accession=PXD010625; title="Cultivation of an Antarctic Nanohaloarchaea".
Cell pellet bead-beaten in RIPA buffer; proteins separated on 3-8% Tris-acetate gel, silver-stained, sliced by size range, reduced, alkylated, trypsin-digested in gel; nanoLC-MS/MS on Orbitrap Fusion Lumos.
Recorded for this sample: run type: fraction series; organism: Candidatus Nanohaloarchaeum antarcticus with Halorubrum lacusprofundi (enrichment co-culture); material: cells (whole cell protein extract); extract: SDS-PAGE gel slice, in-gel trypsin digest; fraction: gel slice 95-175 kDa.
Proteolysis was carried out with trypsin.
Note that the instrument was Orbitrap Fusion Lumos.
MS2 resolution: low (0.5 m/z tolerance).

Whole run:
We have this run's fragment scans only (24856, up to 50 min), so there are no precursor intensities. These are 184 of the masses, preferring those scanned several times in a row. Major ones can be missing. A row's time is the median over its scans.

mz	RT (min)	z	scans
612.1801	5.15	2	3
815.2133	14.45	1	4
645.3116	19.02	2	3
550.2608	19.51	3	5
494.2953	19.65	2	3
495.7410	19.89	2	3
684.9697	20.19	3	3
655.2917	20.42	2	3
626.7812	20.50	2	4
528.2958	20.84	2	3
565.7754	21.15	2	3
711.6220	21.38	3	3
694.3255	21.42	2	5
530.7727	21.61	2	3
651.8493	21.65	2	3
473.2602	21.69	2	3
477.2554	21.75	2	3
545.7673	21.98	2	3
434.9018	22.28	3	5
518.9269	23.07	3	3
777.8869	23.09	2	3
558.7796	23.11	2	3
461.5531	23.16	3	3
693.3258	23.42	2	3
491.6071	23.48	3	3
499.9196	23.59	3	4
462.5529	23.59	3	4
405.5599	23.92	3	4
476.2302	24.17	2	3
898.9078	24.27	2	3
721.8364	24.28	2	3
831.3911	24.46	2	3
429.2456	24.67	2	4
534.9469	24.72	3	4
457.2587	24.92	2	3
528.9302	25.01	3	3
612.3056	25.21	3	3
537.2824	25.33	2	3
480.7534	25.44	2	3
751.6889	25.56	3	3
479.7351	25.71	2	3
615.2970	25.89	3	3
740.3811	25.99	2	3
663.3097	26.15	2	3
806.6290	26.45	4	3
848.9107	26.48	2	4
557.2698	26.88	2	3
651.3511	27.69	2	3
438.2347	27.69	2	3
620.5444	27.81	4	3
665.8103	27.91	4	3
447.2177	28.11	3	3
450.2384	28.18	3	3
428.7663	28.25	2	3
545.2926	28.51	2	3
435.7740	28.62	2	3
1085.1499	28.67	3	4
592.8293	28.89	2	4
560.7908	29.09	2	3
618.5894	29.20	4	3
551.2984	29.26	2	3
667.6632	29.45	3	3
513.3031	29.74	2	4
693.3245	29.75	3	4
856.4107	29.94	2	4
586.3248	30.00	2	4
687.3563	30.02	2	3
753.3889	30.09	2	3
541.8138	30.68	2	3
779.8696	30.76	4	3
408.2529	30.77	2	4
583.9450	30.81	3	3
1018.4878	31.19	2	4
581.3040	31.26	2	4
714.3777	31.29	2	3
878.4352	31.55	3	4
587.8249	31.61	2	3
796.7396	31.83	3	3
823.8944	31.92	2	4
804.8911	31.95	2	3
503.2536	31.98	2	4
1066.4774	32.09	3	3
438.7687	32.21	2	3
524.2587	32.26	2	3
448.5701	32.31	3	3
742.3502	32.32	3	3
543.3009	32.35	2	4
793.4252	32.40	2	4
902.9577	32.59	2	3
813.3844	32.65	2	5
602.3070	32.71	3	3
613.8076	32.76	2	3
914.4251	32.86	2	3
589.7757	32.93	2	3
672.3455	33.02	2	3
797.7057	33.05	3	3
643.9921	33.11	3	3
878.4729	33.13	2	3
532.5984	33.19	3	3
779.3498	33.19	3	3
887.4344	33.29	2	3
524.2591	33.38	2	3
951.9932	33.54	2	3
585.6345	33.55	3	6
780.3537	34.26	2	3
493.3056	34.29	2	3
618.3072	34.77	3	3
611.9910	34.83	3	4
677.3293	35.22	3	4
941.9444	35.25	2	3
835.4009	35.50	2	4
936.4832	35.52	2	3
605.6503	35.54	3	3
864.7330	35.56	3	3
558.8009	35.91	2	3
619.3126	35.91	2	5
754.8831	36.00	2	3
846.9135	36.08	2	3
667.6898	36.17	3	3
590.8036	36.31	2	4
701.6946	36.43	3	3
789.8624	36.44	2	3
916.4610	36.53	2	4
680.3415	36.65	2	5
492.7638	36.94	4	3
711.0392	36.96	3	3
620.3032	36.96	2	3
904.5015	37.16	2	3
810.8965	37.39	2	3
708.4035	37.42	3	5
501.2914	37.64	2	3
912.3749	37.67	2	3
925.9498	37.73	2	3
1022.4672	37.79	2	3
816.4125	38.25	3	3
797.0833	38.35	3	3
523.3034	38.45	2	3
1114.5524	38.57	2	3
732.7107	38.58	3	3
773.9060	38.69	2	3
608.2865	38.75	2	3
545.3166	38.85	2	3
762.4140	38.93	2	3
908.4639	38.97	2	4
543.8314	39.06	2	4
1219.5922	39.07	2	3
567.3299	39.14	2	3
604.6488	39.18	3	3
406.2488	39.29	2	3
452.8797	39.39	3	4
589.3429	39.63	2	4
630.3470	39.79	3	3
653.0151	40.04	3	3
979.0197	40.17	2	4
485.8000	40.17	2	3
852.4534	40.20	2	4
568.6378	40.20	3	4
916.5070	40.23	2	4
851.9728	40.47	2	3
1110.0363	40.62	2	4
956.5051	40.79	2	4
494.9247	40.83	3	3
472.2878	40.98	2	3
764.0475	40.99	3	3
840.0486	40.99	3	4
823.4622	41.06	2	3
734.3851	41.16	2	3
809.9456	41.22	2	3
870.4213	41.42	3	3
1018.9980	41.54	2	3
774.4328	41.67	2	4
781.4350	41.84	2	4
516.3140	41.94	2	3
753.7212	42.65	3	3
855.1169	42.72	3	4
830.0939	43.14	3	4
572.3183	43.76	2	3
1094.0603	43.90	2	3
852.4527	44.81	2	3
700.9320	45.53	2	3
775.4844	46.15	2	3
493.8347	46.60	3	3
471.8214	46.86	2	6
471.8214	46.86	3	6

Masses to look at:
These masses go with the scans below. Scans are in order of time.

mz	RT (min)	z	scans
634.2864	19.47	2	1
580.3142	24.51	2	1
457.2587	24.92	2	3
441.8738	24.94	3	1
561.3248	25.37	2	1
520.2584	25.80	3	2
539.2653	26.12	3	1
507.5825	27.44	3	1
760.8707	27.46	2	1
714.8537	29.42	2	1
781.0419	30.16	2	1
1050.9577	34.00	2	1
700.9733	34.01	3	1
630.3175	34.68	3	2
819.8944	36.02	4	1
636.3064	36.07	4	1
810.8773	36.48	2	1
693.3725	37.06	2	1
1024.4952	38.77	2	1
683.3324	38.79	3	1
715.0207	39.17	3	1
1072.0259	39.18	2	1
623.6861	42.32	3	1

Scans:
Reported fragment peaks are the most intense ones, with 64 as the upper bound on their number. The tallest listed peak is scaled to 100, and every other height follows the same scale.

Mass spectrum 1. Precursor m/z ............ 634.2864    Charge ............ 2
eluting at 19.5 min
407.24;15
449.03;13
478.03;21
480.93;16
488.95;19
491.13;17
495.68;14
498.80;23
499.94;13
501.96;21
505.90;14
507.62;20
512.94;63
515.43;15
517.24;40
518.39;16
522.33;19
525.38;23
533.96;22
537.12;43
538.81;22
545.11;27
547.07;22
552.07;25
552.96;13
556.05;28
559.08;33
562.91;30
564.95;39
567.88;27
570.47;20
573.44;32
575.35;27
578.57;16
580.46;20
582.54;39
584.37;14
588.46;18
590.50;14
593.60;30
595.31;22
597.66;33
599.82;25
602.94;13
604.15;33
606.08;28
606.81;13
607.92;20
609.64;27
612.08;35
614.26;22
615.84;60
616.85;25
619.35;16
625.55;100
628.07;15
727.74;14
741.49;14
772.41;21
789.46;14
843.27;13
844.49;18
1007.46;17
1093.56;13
Fragment annotation:
  517.24 y4
  512.94 y9++
  407.24 b3
  478.03 b4
  1093.56 b10
  625.55 p-H2O++
  518.39 y4 13C
Candidates:
1) NEYASADGRER [0.95]

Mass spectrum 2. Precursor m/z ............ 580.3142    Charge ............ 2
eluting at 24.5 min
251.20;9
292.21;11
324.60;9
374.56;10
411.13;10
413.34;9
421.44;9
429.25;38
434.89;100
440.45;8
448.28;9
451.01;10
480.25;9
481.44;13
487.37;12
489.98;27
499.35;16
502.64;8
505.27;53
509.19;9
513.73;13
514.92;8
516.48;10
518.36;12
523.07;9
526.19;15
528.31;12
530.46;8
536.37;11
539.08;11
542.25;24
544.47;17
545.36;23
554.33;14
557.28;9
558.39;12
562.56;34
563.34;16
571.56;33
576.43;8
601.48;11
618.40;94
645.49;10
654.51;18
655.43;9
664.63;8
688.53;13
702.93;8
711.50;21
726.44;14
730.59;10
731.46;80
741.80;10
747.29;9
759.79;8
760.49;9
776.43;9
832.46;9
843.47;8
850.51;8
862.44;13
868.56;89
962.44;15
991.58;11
Fragment annotation:
  448.28 y4
  505.27 y5
  618.40 y6
  731.46 y7
  868.56 y8
  434.89 y8++
  292.21 b2
  429.25 b3
  542.25 b4
  850.51 y8-H2O
  411.13 b3-H2O
  571.56 p-H2O++
Candidates:
1) YQHLIGSSVR [0.95]

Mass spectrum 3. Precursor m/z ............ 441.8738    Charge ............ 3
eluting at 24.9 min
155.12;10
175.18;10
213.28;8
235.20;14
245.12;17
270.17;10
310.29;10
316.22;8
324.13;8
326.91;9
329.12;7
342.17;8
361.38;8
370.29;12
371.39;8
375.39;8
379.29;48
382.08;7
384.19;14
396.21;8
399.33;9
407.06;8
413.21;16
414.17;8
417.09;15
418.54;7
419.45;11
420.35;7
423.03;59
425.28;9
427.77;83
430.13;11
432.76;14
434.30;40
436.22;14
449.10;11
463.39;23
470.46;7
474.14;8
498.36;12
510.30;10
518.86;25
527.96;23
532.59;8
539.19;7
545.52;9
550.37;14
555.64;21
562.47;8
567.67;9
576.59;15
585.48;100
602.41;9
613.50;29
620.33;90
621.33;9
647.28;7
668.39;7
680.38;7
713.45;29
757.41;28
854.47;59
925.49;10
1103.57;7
Fragment annotation:
  175.18 y1
  434.30 y4
  620.33 y5
  757.41 y6
  379.29 y6++
  854.47 y7
  427.77 y7++
  925.49 y8
  463.39 y8++
  527.96 y9++
  585.48 y10++
  423.03 y11+++
  155.12 b2
  270.17 b3
  399.33 b4
  470.46 b5
  316.22 y3-NH3
  602.41 y5-H2O
  436.22 p-H2O+++
  621.33 y5 13C
Candidates:
1) GPDEAPHWTTGR [0.99]

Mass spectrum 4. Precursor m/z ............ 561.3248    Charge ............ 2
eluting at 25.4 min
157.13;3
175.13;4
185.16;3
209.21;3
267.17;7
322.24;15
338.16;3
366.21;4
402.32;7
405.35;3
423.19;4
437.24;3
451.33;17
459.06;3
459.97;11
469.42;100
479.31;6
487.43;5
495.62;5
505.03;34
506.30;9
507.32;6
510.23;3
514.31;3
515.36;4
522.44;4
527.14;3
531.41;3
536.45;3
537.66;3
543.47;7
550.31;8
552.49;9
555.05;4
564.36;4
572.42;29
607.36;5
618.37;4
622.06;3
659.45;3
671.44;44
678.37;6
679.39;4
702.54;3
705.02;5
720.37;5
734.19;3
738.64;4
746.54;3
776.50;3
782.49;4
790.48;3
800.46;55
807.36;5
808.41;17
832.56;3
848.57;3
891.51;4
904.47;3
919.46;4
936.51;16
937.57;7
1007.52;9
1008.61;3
Fragment annotation:
  175.13 y1
  402.32 y4
  515.36 y5
  572.42 y6
  671.44 y7
  800.46 y8
  469.42 y9++
  505.03 y10++
  185.16 b2
  322.24 b3
  451.33 b4
  550.31 b5
  607.36 b6
  720.37 b7
  848.57 b9
  782.49 y8-H2O
  702.54 b7-H2O
  423.19 a4
  552.49 p-H2O++
Candidates:
1) IAHEVGIGAVR [0.99]

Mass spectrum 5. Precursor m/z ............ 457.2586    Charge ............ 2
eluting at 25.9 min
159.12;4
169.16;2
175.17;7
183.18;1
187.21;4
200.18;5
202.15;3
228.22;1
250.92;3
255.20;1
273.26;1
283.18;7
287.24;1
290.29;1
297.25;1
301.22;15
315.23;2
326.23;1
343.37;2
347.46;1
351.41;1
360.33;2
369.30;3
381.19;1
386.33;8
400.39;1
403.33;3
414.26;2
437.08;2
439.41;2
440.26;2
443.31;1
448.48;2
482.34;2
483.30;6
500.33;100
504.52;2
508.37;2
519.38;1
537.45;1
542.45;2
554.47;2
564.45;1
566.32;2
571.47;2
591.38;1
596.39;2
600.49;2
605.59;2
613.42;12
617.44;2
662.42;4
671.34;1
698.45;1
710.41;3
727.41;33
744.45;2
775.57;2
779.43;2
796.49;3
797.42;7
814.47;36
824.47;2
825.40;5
Fragment annotation: no ion series assigned
Candidates: none found

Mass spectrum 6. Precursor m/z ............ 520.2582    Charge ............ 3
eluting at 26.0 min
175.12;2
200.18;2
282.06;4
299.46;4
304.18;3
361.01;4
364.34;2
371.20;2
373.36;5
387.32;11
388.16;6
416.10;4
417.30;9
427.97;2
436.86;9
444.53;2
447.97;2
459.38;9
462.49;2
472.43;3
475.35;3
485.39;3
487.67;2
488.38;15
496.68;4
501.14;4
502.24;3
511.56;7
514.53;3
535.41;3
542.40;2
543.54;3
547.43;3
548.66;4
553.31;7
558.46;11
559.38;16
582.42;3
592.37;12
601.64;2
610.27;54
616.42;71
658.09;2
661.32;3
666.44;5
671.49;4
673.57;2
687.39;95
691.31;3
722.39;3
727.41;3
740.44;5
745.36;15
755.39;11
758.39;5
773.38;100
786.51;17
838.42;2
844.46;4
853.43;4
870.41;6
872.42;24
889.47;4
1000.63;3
Fragment annotation:
  175.12 y1
  304.18 y2
  417.30 y3
  488.38 y4
  559.38 y5
  616.42 y6
  687.39 y7
  786.51 y8
  475.35 y9++
  553.31 b6
  610.27 b7
  773.38 b8
  387.32 b8++
  872.42 b9
  436.86 b9++
  472.43 b10++
  1000.63 b11
  592.37 b7-H2O
  755.39 b8-H2O
  745.36 a8
Candidates:
1) HGATADGYVAGAAIER [0.99]

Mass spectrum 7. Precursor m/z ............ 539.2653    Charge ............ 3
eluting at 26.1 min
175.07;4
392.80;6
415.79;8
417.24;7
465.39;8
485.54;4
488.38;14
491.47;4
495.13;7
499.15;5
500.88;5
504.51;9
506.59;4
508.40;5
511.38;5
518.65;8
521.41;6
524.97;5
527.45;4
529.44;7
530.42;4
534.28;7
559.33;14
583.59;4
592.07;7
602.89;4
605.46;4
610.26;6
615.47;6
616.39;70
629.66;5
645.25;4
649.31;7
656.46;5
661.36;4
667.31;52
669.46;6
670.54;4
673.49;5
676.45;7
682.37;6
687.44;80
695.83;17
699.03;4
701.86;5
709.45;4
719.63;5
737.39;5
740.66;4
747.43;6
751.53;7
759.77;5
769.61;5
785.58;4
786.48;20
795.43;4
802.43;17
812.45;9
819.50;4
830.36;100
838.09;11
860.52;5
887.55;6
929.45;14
Fragment annotation:
  175.07 y1
  417.24 y3
  488.38 y4
  559.33 y5
  616.39 y6
  687.44 y7
  786.48 y8
  610.26 b6
  667.31 b7
  830.36 b8
  415.79 b8++
  929.45 b9
  465.39 b9++
  500.88 b10++
  649.31 b7-H2O
  812.45 b8-H2O
Candidates:
1) (cam)-HGATADGYVAGAAIER [0.35]
2) H(cam)GATADGYVAGAAIER [0.35]
The peaks do not settle the modification site.

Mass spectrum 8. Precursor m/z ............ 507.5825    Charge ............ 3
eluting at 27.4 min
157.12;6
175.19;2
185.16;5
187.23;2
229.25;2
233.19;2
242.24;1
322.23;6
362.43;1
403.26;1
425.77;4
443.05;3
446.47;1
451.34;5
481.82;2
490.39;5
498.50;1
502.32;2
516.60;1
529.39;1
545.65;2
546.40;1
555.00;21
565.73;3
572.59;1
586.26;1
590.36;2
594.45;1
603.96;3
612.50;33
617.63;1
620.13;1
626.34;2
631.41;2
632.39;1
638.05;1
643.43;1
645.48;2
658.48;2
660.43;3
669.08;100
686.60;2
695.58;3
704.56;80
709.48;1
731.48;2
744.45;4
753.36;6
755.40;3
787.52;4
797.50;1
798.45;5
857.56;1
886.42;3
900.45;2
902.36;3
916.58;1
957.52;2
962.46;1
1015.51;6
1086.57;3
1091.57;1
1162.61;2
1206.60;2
Fragment annotation:
  322.23 y2
  451.34 y3
  425.77 y6++
  490.39 y7++
  555.00 y8++
  612.50 y9++
  669.08 y10++
  704.56 y11++
  185.16 b2
  695.58 y11-H2O++
Candidates:
1) LALDEEQRDEFR [0.99]

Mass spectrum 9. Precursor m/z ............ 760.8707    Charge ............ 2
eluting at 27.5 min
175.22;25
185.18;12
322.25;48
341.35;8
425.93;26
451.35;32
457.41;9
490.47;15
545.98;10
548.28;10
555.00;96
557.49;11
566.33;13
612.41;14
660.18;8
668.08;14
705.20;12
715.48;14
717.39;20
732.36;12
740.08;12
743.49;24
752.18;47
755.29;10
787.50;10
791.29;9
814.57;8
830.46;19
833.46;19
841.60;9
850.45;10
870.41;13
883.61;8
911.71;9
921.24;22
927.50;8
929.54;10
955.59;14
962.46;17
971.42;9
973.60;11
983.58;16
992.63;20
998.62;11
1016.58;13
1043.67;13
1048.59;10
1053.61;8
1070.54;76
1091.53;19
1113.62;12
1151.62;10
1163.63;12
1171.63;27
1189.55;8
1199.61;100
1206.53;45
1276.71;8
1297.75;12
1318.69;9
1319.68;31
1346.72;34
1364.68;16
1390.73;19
The same neutral mass as scan 8, at another charge and at about the same time. Recurring here: that scan's b2, y2, y3, y6++, y7++, y8++ and y9++.
Fragment annotation:
  175.22 y1
  322.25 y2
  451.35 y3
  566.33 y4
  850.45 y6
  425.93 y6++
  490.47 y7++
  555.00 y8++
  612.41 y9++
  185.18 b2
  955.59 b8
  1070.54 b9
  1199.61 b10
  1346.72 b11
  548.28 y4-H2O
  833.46 y6-NH3
  962.46 y7-NH3
  1091.53 y8-NH3
  1206.53 y9-NH3
  1319.68 y10-NH3
  1390.73 y11-NH3
  1053.61 b9-NH3
  927.50 a8
  1171.63 a10
  1318.69 y10-H2O or a11
  752.18 p-H2O++
Candidates:
1) LALDEEQRDEFR [0.99]

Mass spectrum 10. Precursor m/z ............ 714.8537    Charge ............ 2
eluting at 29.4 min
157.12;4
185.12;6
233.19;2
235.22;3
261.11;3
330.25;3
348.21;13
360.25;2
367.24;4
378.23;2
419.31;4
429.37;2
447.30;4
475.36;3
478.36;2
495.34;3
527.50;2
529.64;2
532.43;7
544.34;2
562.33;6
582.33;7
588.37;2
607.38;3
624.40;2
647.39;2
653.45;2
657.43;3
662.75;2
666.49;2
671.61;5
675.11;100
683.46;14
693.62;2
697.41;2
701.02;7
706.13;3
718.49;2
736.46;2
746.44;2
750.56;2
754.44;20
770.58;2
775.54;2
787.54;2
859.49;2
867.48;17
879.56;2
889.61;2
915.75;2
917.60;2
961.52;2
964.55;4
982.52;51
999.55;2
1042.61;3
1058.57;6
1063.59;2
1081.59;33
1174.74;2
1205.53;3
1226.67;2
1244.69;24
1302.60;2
Fragment annotation:
  367.24 y3
  495.34 y4
  582.33 y5
  683.46 y6
  754.44 y7
  867.48 y8
  982.52 y9
  1081.59 y10
  1244.69 y11
  671.61 y12++
  185.12 b2
  348.21 b3
  447.30 b4
  562.33 b5
  746.44 b7
  964.55 y9-H2O
  1063.59 y10-H2O
  1226.67 y11-H2O
  330.25 b3-H2O
  657.43 b6-H2O
  157.12 a2
  419.31 a4
  647.39 a6
Candidates:
1) SPYVDLATSQGYK [0.99]

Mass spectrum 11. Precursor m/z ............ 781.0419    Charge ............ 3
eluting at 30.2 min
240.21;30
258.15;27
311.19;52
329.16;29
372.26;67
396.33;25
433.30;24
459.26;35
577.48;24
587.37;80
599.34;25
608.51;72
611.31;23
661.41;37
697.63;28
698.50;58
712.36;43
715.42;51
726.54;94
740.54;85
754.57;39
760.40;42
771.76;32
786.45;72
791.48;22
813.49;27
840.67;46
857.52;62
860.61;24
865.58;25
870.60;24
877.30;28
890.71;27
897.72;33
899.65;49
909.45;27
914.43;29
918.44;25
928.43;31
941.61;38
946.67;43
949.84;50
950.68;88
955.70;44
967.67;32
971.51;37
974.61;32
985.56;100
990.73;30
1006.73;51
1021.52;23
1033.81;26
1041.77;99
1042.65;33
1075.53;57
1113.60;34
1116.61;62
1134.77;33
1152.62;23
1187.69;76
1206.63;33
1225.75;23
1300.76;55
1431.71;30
Fragment annotation:
  372.26 y4
  459.26 y5
  587.37 y7
  786.45 y9
  857.52 y10
  928.43 y11
  985.56 y12
  1116.61 y13
  1187.69 y14
  1300.76 y15
  1431.71 y16
  899.65 y20++
  949.84 y21++
  1006.73 y22++
  258.15 b2
  329.16 b3
  909.45 b9
  577.48 b11++
  877.30 b18++
  941.61 b20++
  1033.81 b22++
  890.71 y20-H2O++
  311.19 b3-H2O
  715.42 y8 or b7
  813.49 y18++ or b17++
Candidates:
1) EQAITGN(deam)GHMLAMGAAAQGASPGAK via the M+1 peak [0.90]

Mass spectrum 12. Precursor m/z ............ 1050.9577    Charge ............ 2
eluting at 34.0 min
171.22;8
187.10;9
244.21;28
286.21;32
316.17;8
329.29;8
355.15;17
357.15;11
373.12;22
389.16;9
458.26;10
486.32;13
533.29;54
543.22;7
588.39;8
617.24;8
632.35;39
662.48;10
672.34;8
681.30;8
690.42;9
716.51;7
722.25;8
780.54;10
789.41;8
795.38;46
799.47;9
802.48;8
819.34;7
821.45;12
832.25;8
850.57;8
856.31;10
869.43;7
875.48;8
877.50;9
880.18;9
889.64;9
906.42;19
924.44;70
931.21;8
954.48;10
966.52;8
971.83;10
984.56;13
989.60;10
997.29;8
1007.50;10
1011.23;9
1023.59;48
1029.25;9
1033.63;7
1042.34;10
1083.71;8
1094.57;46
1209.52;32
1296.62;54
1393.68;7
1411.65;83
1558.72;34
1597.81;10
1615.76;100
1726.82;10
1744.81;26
Fragment annotation:
  244.21 y2
  373.12 y3
  533.29 y4
  632.35 y5
  795.38 y6
  924.44 y7
  1023.59 y8
  1094.57 y9
  1209.52 y10
  1296.62 y11
  1411.65 y12
  1558.72 y13
  1615.76 y14
  1744.81 y15
  171.22 b2
  286.21 b3
  357.15 b4
  486.32 b5
  543.22 b6
  690.42 b7
  1007.50 b10
  355.15 y3-H2O
  906.42 y7-H2O
  1393.68 y12-H2O
  1597.81 y14-H2O
  799.47 y14-H2O++
  1726.82 y15-H2O
  672.34 b7-H2O
  875.48 b9-NH3
  329.29 a4
  458.26 a5
Candidates:
1) GLDAEGFDSDAVEYVC(cam)EPK [0.99]

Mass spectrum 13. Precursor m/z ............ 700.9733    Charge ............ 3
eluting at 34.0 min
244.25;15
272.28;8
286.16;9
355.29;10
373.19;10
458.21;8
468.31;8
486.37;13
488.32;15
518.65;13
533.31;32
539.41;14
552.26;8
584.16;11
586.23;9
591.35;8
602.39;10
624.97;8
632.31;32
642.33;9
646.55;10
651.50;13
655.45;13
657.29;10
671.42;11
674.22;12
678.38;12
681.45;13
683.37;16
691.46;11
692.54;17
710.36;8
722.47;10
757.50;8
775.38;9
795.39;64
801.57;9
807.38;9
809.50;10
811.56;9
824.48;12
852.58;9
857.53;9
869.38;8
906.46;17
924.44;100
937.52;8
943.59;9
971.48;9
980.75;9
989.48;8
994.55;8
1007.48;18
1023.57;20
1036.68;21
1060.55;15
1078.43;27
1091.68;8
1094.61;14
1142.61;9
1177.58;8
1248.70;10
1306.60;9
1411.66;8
The same neutral mass as scan 12, at another charge and at about the same time. The peaks in common include that scan's y3, y4, y5, y6, y7, y8, y9 and y12.
Fragment annotation:
  244.25 y2
  373.19 y3
  533.31 y4
  632.31 y5
  795.39 y6
  924.44 y7
  1023.57 y8
  1094.61 y9
  1411.66 y12
  286.16 b3
  486.37 b5
  1007.48 b10
  1078.43 b11
  1177.58 b12
  1306.60 b13
  355.29 y3-H2O
  906.46 y7-H2O
  468.31 b5-H2O
  989.48 b10-H2O
Candidates:
1) GLDAEGFDSDAVEYVC(cam)EPK [0.99]

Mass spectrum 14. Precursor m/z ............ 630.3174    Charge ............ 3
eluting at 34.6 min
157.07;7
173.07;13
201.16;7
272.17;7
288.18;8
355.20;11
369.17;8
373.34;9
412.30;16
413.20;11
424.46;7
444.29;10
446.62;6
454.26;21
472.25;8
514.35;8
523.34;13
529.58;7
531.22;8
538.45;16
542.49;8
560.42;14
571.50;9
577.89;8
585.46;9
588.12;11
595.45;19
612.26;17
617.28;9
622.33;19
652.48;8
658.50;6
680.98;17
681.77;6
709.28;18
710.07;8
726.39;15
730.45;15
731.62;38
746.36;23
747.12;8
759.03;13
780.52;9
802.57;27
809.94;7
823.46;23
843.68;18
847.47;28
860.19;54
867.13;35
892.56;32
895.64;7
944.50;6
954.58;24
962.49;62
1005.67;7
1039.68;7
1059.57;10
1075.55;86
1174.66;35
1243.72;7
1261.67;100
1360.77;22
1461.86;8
Fragment annotation:
  560.42 y4
  746.36 y6
  847.47 y7
  424.46 y7++
  962.49 y8
  1075.55 y9
  538.45 y9++
  1174.66 y10
  588.12 y10++
  1261.67 y11
  1360.77 y12
  680.98 y12++
  454.26 y12+++
  1461.86 y13
  731.62 y13++
  867.13 y16++
  272.17 b3
  944.50 y8-H2O
  1243.72 y11-H2O
  622.33 y11-H2O++
  780.52 b16-H2O++
Candidates:
1) GVDGVTVSVLDTDAFTHR [0.99]

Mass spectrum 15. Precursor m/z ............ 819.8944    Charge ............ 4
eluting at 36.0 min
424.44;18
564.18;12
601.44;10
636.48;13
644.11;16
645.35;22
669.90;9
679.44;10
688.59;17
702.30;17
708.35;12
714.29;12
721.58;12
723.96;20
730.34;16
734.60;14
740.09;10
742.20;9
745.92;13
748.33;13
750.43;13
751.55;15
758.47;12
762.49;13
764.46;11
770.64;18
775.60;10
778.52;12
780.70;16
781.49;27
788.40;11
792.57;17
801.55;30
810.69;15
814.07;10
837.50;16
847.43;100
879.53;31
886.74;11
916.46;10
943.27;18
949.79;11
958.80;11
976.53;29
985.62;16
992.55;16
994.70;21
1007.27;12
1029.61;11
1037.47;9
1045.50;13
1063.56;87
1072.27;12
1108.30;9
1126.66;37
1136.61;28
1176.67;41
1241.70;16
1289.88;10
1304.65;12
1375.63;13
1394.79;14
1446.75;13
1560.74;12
Fragment annotation:
  636.48 y5
  750.43 y6
  847.43 y7
  424.44 y7++
  976.53 y8
  1063.56 y9
  1176.67 y10
  645.35 y11++
  916.46 y16++
  1136.61 b11
  1304.65 b13
  1375.63 b14
  688.59 b14++
  1446.75 b15
  723.96 b15++
  1560.74 b16
  837.50 b17++
  994.70 b20++
  1045.50 y9-H2O
  1126.66 y21-H2O++
  985.62 b20-H2O++
Candidates:
1) ASAFTDYHGGEPAAANIQDAILSEPNAIYNR [0.99]

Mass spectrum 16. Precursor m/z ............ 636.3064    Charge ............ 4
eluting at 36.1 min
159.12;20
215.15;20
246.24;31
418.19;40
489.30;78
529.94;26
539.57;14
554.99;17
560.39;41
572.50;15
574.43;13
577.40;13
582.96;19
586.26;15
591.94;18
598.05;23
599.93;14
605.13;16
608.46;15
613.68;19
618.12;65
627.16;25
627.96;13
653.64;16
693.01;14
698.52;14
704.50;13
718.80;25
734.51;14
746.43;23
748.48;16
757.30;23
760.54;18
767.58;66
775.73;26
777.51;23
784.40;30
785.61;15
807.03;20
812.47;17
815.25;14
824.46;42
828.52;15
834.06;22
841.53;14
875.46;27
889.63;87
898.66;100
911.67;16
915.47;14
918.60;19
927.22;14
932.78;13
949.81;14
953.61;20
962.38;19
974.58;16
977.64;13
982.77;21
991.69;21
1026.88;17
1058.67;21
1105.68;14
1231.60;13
Fragment annotation:
  246.24 y2
  418.19 y4
  489.30 y5
  560.39 y6
  746.43 y7
  875.46 y8
  974.58 y9
  1105.68 y10
  693.01 y13++
  757.30 y14++
  807.03 y15++
  949.81 y18++
  718.80 b14++
  784.40 b15++
  834.06 b16++
  898.66 b17++
  991.69 b18++
  812.47 b8-H2O
  889.63 b17-H2O++
  215.15 a2
  159.12 imm W
Candidates:
1) EISEGKADVVEAAHMVEWAAGDAR via the M+1 peak [0.99]

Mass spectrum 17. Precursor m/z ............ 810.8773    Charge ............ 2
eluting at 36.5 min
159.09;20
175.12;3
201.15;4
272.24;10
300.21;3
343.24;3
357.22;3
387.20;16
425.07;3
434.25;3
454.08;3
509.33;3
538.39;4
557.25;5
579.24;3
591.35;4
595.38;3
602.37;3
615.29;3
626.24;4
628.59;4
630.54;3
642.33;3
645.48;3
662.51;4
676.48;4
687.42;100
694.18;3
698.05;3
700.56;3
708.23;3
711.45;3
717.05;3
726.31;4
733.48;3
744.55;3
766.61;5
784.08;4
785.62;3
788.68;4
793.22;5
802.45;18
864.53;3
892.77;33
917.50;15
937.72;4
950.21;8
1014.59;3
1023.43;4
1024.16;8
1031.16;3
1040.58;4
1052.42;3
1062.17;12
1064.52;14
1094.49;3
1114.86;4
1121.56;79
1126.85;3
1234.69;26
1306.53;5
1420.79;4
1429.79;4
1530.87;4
Fragment annotation:
  175.12 y1
  434.25 y3
  687.42 y6
  802.45 y7
  917.50 y8
  1064.52 y9
  1121.56 y10
  1234.69 y11
  1420.79 y12
  201.15 b2
  387.20 b3
  557.25 b5
  1429.79 b13-NH3
  676.48 a6
  159.09 imm W
Candidates:
1) AEWLGFDDPGVQMR [0.99]

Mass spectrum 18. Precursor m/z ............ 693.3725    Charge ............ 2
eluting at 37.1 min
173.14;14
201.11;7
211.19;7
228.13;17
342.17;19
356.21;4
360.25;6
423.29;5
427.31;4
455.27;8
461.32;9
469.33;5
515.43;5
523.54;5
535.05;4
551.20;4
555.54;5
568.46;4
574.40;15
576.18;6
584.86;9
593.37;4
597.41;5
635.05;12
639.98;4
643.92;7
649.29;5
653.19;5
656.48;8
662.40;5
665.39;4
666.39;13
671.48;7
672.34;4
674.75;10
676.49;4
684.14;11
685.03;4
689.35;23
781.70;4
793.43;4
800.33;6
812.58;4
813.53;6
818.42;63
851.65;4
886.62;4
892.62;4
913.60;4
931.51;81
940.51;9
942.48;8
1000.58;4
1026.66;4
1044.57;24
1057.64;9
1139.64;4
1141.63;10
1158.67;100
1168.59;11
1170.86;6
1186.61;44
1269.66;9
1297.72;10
Fragment annotation:
  360.25 y3
  461.32 y4
  574.40 y5
  689.35 y6
  818.42 y7
  931.51 y8
  1044.57 y9
  1158.67 y10
  643.92 y11++
  228.13 b2
  342.17 b3
  455.27 b4
  568.46 b5
  812.58 b7
  671.48 y6-H2O
  800.33 y7-H2O
  913.60 y8-H2O
  1141.63 y10-NH3
  1269.66 y11-NH3
  635.05 y11-H2O++
  211.19 b2-NH3
  551.20 b5-NH3
  427.31 a4
  684.14 p-H2O++
Candidates:
1) VQNLLEDLTGQR [0.99]

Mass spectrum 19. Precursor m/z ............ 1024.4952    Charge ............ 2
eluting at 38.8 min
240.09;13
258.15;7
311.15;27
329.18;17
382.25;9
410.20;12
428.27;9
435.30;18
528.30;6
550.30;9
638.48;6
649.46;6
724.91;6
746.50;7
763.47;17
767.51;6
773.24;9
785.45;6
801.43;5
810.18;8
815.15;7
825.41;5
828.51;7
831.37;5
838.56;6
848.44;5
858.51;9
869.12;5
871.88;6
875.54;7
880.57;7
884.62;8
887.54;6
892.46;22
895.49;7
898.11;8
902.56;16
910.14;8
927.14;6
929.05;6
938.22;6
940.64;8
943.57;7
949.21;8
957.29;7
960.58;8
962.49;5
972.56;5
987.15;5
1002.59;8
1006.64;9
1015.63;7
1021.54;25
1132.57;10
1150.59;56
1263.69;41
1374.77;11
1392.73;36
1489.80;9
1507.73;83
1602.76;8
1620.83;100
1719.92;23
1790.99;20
Fragment annotation:
  435.30 y3
  550.30 y4
  649.46 y5
  763.47 y6
  892.46 y7
  1021.54 y8
  1150.59 y9
  1263.69 y10
  1392.73 y11
  1507.73 y12
  1620.83 y13
  1719.92 y14
  1790.99 y15
  258.15 b2
  329.18 b3
  428.27 b4
  785.45 b7
  746.50 y6-NH3
  875.54 y7-NH3
  1132.57 y9-H2O
  1374.77 y11-H2O
  1489.80 y12-H2O
  1602.76 y13-H2O
  240.09 b2-H2O
  311.15 b3-H2O
  410.20 b4-H2O
  638.48 b6-H2O
  767.51 b7-H2O
  880.57 b8-H2O
  1015.63 p-H2O++
Candidates:
1) EQAVLDEIEEENVDFLR [0.99]

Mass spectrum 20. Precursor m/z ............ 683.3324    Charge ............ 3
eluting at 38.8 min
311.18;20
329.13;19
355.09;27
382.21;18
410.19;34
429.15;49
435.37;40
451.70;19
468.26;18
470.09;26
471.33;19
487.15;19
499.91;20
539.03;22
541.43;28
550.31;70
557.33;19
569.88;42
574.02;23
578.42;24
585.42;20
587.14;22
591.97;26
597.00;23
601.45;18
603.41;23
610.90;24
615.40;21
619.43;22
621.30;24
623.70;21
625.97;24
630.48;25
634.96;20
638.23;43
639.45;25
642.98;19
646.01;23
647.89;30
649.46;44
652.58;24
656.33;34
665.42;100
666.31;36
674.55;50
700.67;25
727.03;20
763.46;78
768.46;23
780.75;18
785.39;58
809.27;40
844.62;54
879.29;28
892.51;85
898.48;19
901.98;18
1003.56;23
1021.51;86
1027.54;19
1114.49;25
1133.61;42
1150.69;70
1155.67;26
Same neutral mass as scan 19, in a different charge state and at about the same time. Shared peaks include scan 19's b7, y3, y4, y5, y6, y7, y8 and y9.
Fragment annotation:
  435.37 y3
  550.31 y4
  649.46 y5
  763.46 y6
  382.21 y6++
  892.51 y7
  1021.51 y8
  1150.69 y9
  329.13 b3
  541.43 b5
  656.33 b6
  785.39 b7
  898.48 b8
  1027.54 b9
  700.67 b12++
  1003.56 y8-H2O
  311.18 b3-H2O
  569.88 b10-H2O++
Candidates:
1) EQAVLDEIEEENVDFLR [0.99]

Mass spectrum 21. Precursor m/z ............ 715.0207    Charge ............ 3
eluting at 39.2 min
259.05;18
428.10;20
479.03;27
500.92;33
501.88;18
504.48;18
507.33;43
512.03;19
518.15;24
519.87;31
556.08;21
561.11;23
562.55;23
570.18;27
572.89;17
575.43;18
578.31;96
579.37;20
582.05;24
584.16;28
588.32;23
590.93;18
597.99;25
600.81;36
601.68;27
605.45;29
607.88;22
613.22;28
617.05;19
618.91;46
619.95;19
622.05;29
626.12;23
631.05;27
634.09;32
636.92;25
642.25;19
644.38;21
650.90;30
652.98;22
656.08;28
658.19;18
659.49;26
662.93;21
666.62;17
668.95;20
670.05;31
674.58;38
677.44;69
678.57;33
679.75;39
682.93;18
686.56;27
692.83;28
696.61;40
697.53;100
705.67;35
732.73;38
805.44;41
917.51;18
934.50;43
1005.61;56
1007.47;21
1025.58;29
Fragment annotation:
  507.33 y4
  578.31 y5
  677.44 y6
  805.44 y7
  934.50 y8
  1005.61 y9
  588.32 y11++
  1025.58 b10
  605.45 b12++
  670.05 b13++
  917.51 y8-NH3
  1007.47 b10-H2O
  504.48 b10-H2O++
  579.37 y5 13C
  678.57 y6 13C
Candidates:
1) YTEAFGLDAGLAEQVAFGQR [0.90]

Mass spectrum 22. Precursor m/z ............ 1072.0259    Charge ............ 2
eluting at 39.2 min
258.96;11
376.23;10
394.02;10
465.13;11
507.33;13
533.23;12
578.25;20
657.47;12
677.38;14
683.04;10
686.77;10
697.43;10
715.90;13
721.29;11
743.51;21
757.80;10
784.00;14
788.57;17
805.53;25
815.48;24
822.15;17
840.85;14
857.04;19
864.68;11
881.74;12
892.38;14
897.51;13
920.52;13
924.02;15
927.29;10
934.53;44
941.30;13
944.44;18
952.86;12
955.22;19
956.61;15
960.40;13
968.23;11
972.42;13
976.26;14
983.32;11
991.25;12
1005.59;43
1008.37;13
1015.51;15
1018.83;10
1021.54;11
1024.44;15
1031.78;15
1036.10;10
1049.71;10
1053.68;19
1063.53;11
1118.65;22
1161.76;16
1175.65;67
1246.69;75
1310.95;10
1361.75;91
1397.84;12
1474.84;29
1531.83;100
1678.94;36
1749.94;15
Same neutral mass as scan 21, at another charge and at about the same time. Recurring here: scan 21's y4, y5, y6, y7, y8 and y9.
Fragment annotation:
  507.33 y4
  578.25 y5
  677.38 y6
  805.53 y7
  934.53 y8
  1005.59 y9
  1118.65 y10
  1175.65 y11
  1246.69 y12
  1361.75 y13
  1474.84 y14
  1531.83 y15
  1678.94 y16
  1749.94 y17
  465.13 b4
  897.51 b8
  376.23 b3-H2O
Candidates:
1) YTEAFGLDAGLAEQVAFGQR [0.99]

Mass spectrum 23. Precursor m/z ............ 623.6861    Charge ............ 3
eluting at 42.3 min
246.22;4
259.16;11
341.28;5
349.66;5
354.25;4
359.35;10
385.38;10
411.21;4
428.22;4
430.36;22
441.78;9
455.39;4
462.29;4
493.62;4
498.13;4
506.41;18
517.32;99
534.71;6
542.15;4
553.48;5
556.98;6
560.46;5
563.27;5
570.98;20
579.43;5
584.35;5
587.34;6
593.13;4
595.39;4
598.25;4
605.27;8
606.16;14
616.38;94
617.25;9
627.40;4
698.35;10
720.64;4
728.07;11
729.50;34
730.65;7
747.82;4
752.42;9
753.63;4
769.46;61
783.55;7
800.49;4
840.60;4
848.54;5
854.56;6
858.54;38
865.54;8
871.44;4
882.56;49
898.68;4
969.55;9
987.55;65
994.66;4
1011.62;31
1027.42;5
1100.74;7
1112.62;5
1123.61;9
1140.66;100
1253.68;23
Fragment annotation:
  246.22 y2
  359.35 y3
  430.36 y4
  517.32 y5
  259.16 y5++
  616.38 y6
  729.50 y7
  858.54 y8
  987.55 y9
  1100.74 y10
  455.39 b4
  584.35 b5
  698.35 b6
  769.46 b7
  385.38 b7++
  882.56 b8
  441.78 b8++
  1011.62 b9
  506.41 b9++
  1140.66 b10
  570.98 b10++
  1253.68 b11
  627.40 b11++
  720.64 b13++
  969.55 y9-H2O
  752.42 b7-NH3
  865.54 b8-NH3
  1123.61 b10-NH3
  617.25 y6 13C
  730.65 y7 13C
Candidates:
1) KVINENAIEEIVSAIAR [0.99]

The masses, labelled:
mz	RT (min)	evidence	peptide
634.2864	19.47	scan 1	NEYASADGRER
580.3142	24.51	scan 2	YQHLIGSSVR
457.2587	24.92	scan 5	unassigned
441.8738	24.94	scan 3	GPDEAPHWTTGR
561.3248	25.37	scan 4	IAHEVGIGAVR
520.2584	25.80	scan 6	HGATADGYVAGAAIER
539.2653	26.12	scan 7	(cam)-HGATADGYVAGAAIER (only a guess)
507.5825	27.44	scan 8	LALDEEQRDEFR
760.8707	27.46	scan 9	LALDEEQRDEFR
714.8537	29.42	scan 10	SPYVDLATSQGYK
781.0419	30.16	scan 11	EQAITGN(deam)GHMLAMGAAAQGASPGAK via the M+1 peak
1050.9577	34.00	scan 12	GLDAEGFDSDAVEYVC(cam)EPK
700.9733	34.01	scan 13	GLDAEGFDSDAVEYVC(cam)EPK
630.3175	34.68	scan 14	GVDGVTVSVLDTDAFTHR
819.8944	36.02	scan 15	ASAFTDYHGGEPAAANIQDAILSEPNAIYNR
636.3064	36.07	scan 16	EISEGKADVVEAAHMVEWAAGDAR via the M+1 peak
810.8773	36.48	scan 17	AEWLGFDDPGVQMR
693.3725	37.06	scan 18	VQNLLEDLTGQR
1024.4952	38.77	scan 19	EQAVLDEIEEENVDFLR
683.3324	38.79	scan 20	EQAVLDEIEEENVDFLR
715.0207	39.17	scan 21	YTEAFGLDAGLAEQVAFGQR
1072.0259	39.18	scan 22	YTEAFGLDAGLAEQVAFGQR
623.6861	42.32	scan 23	KVINENAIEEIVSAIAR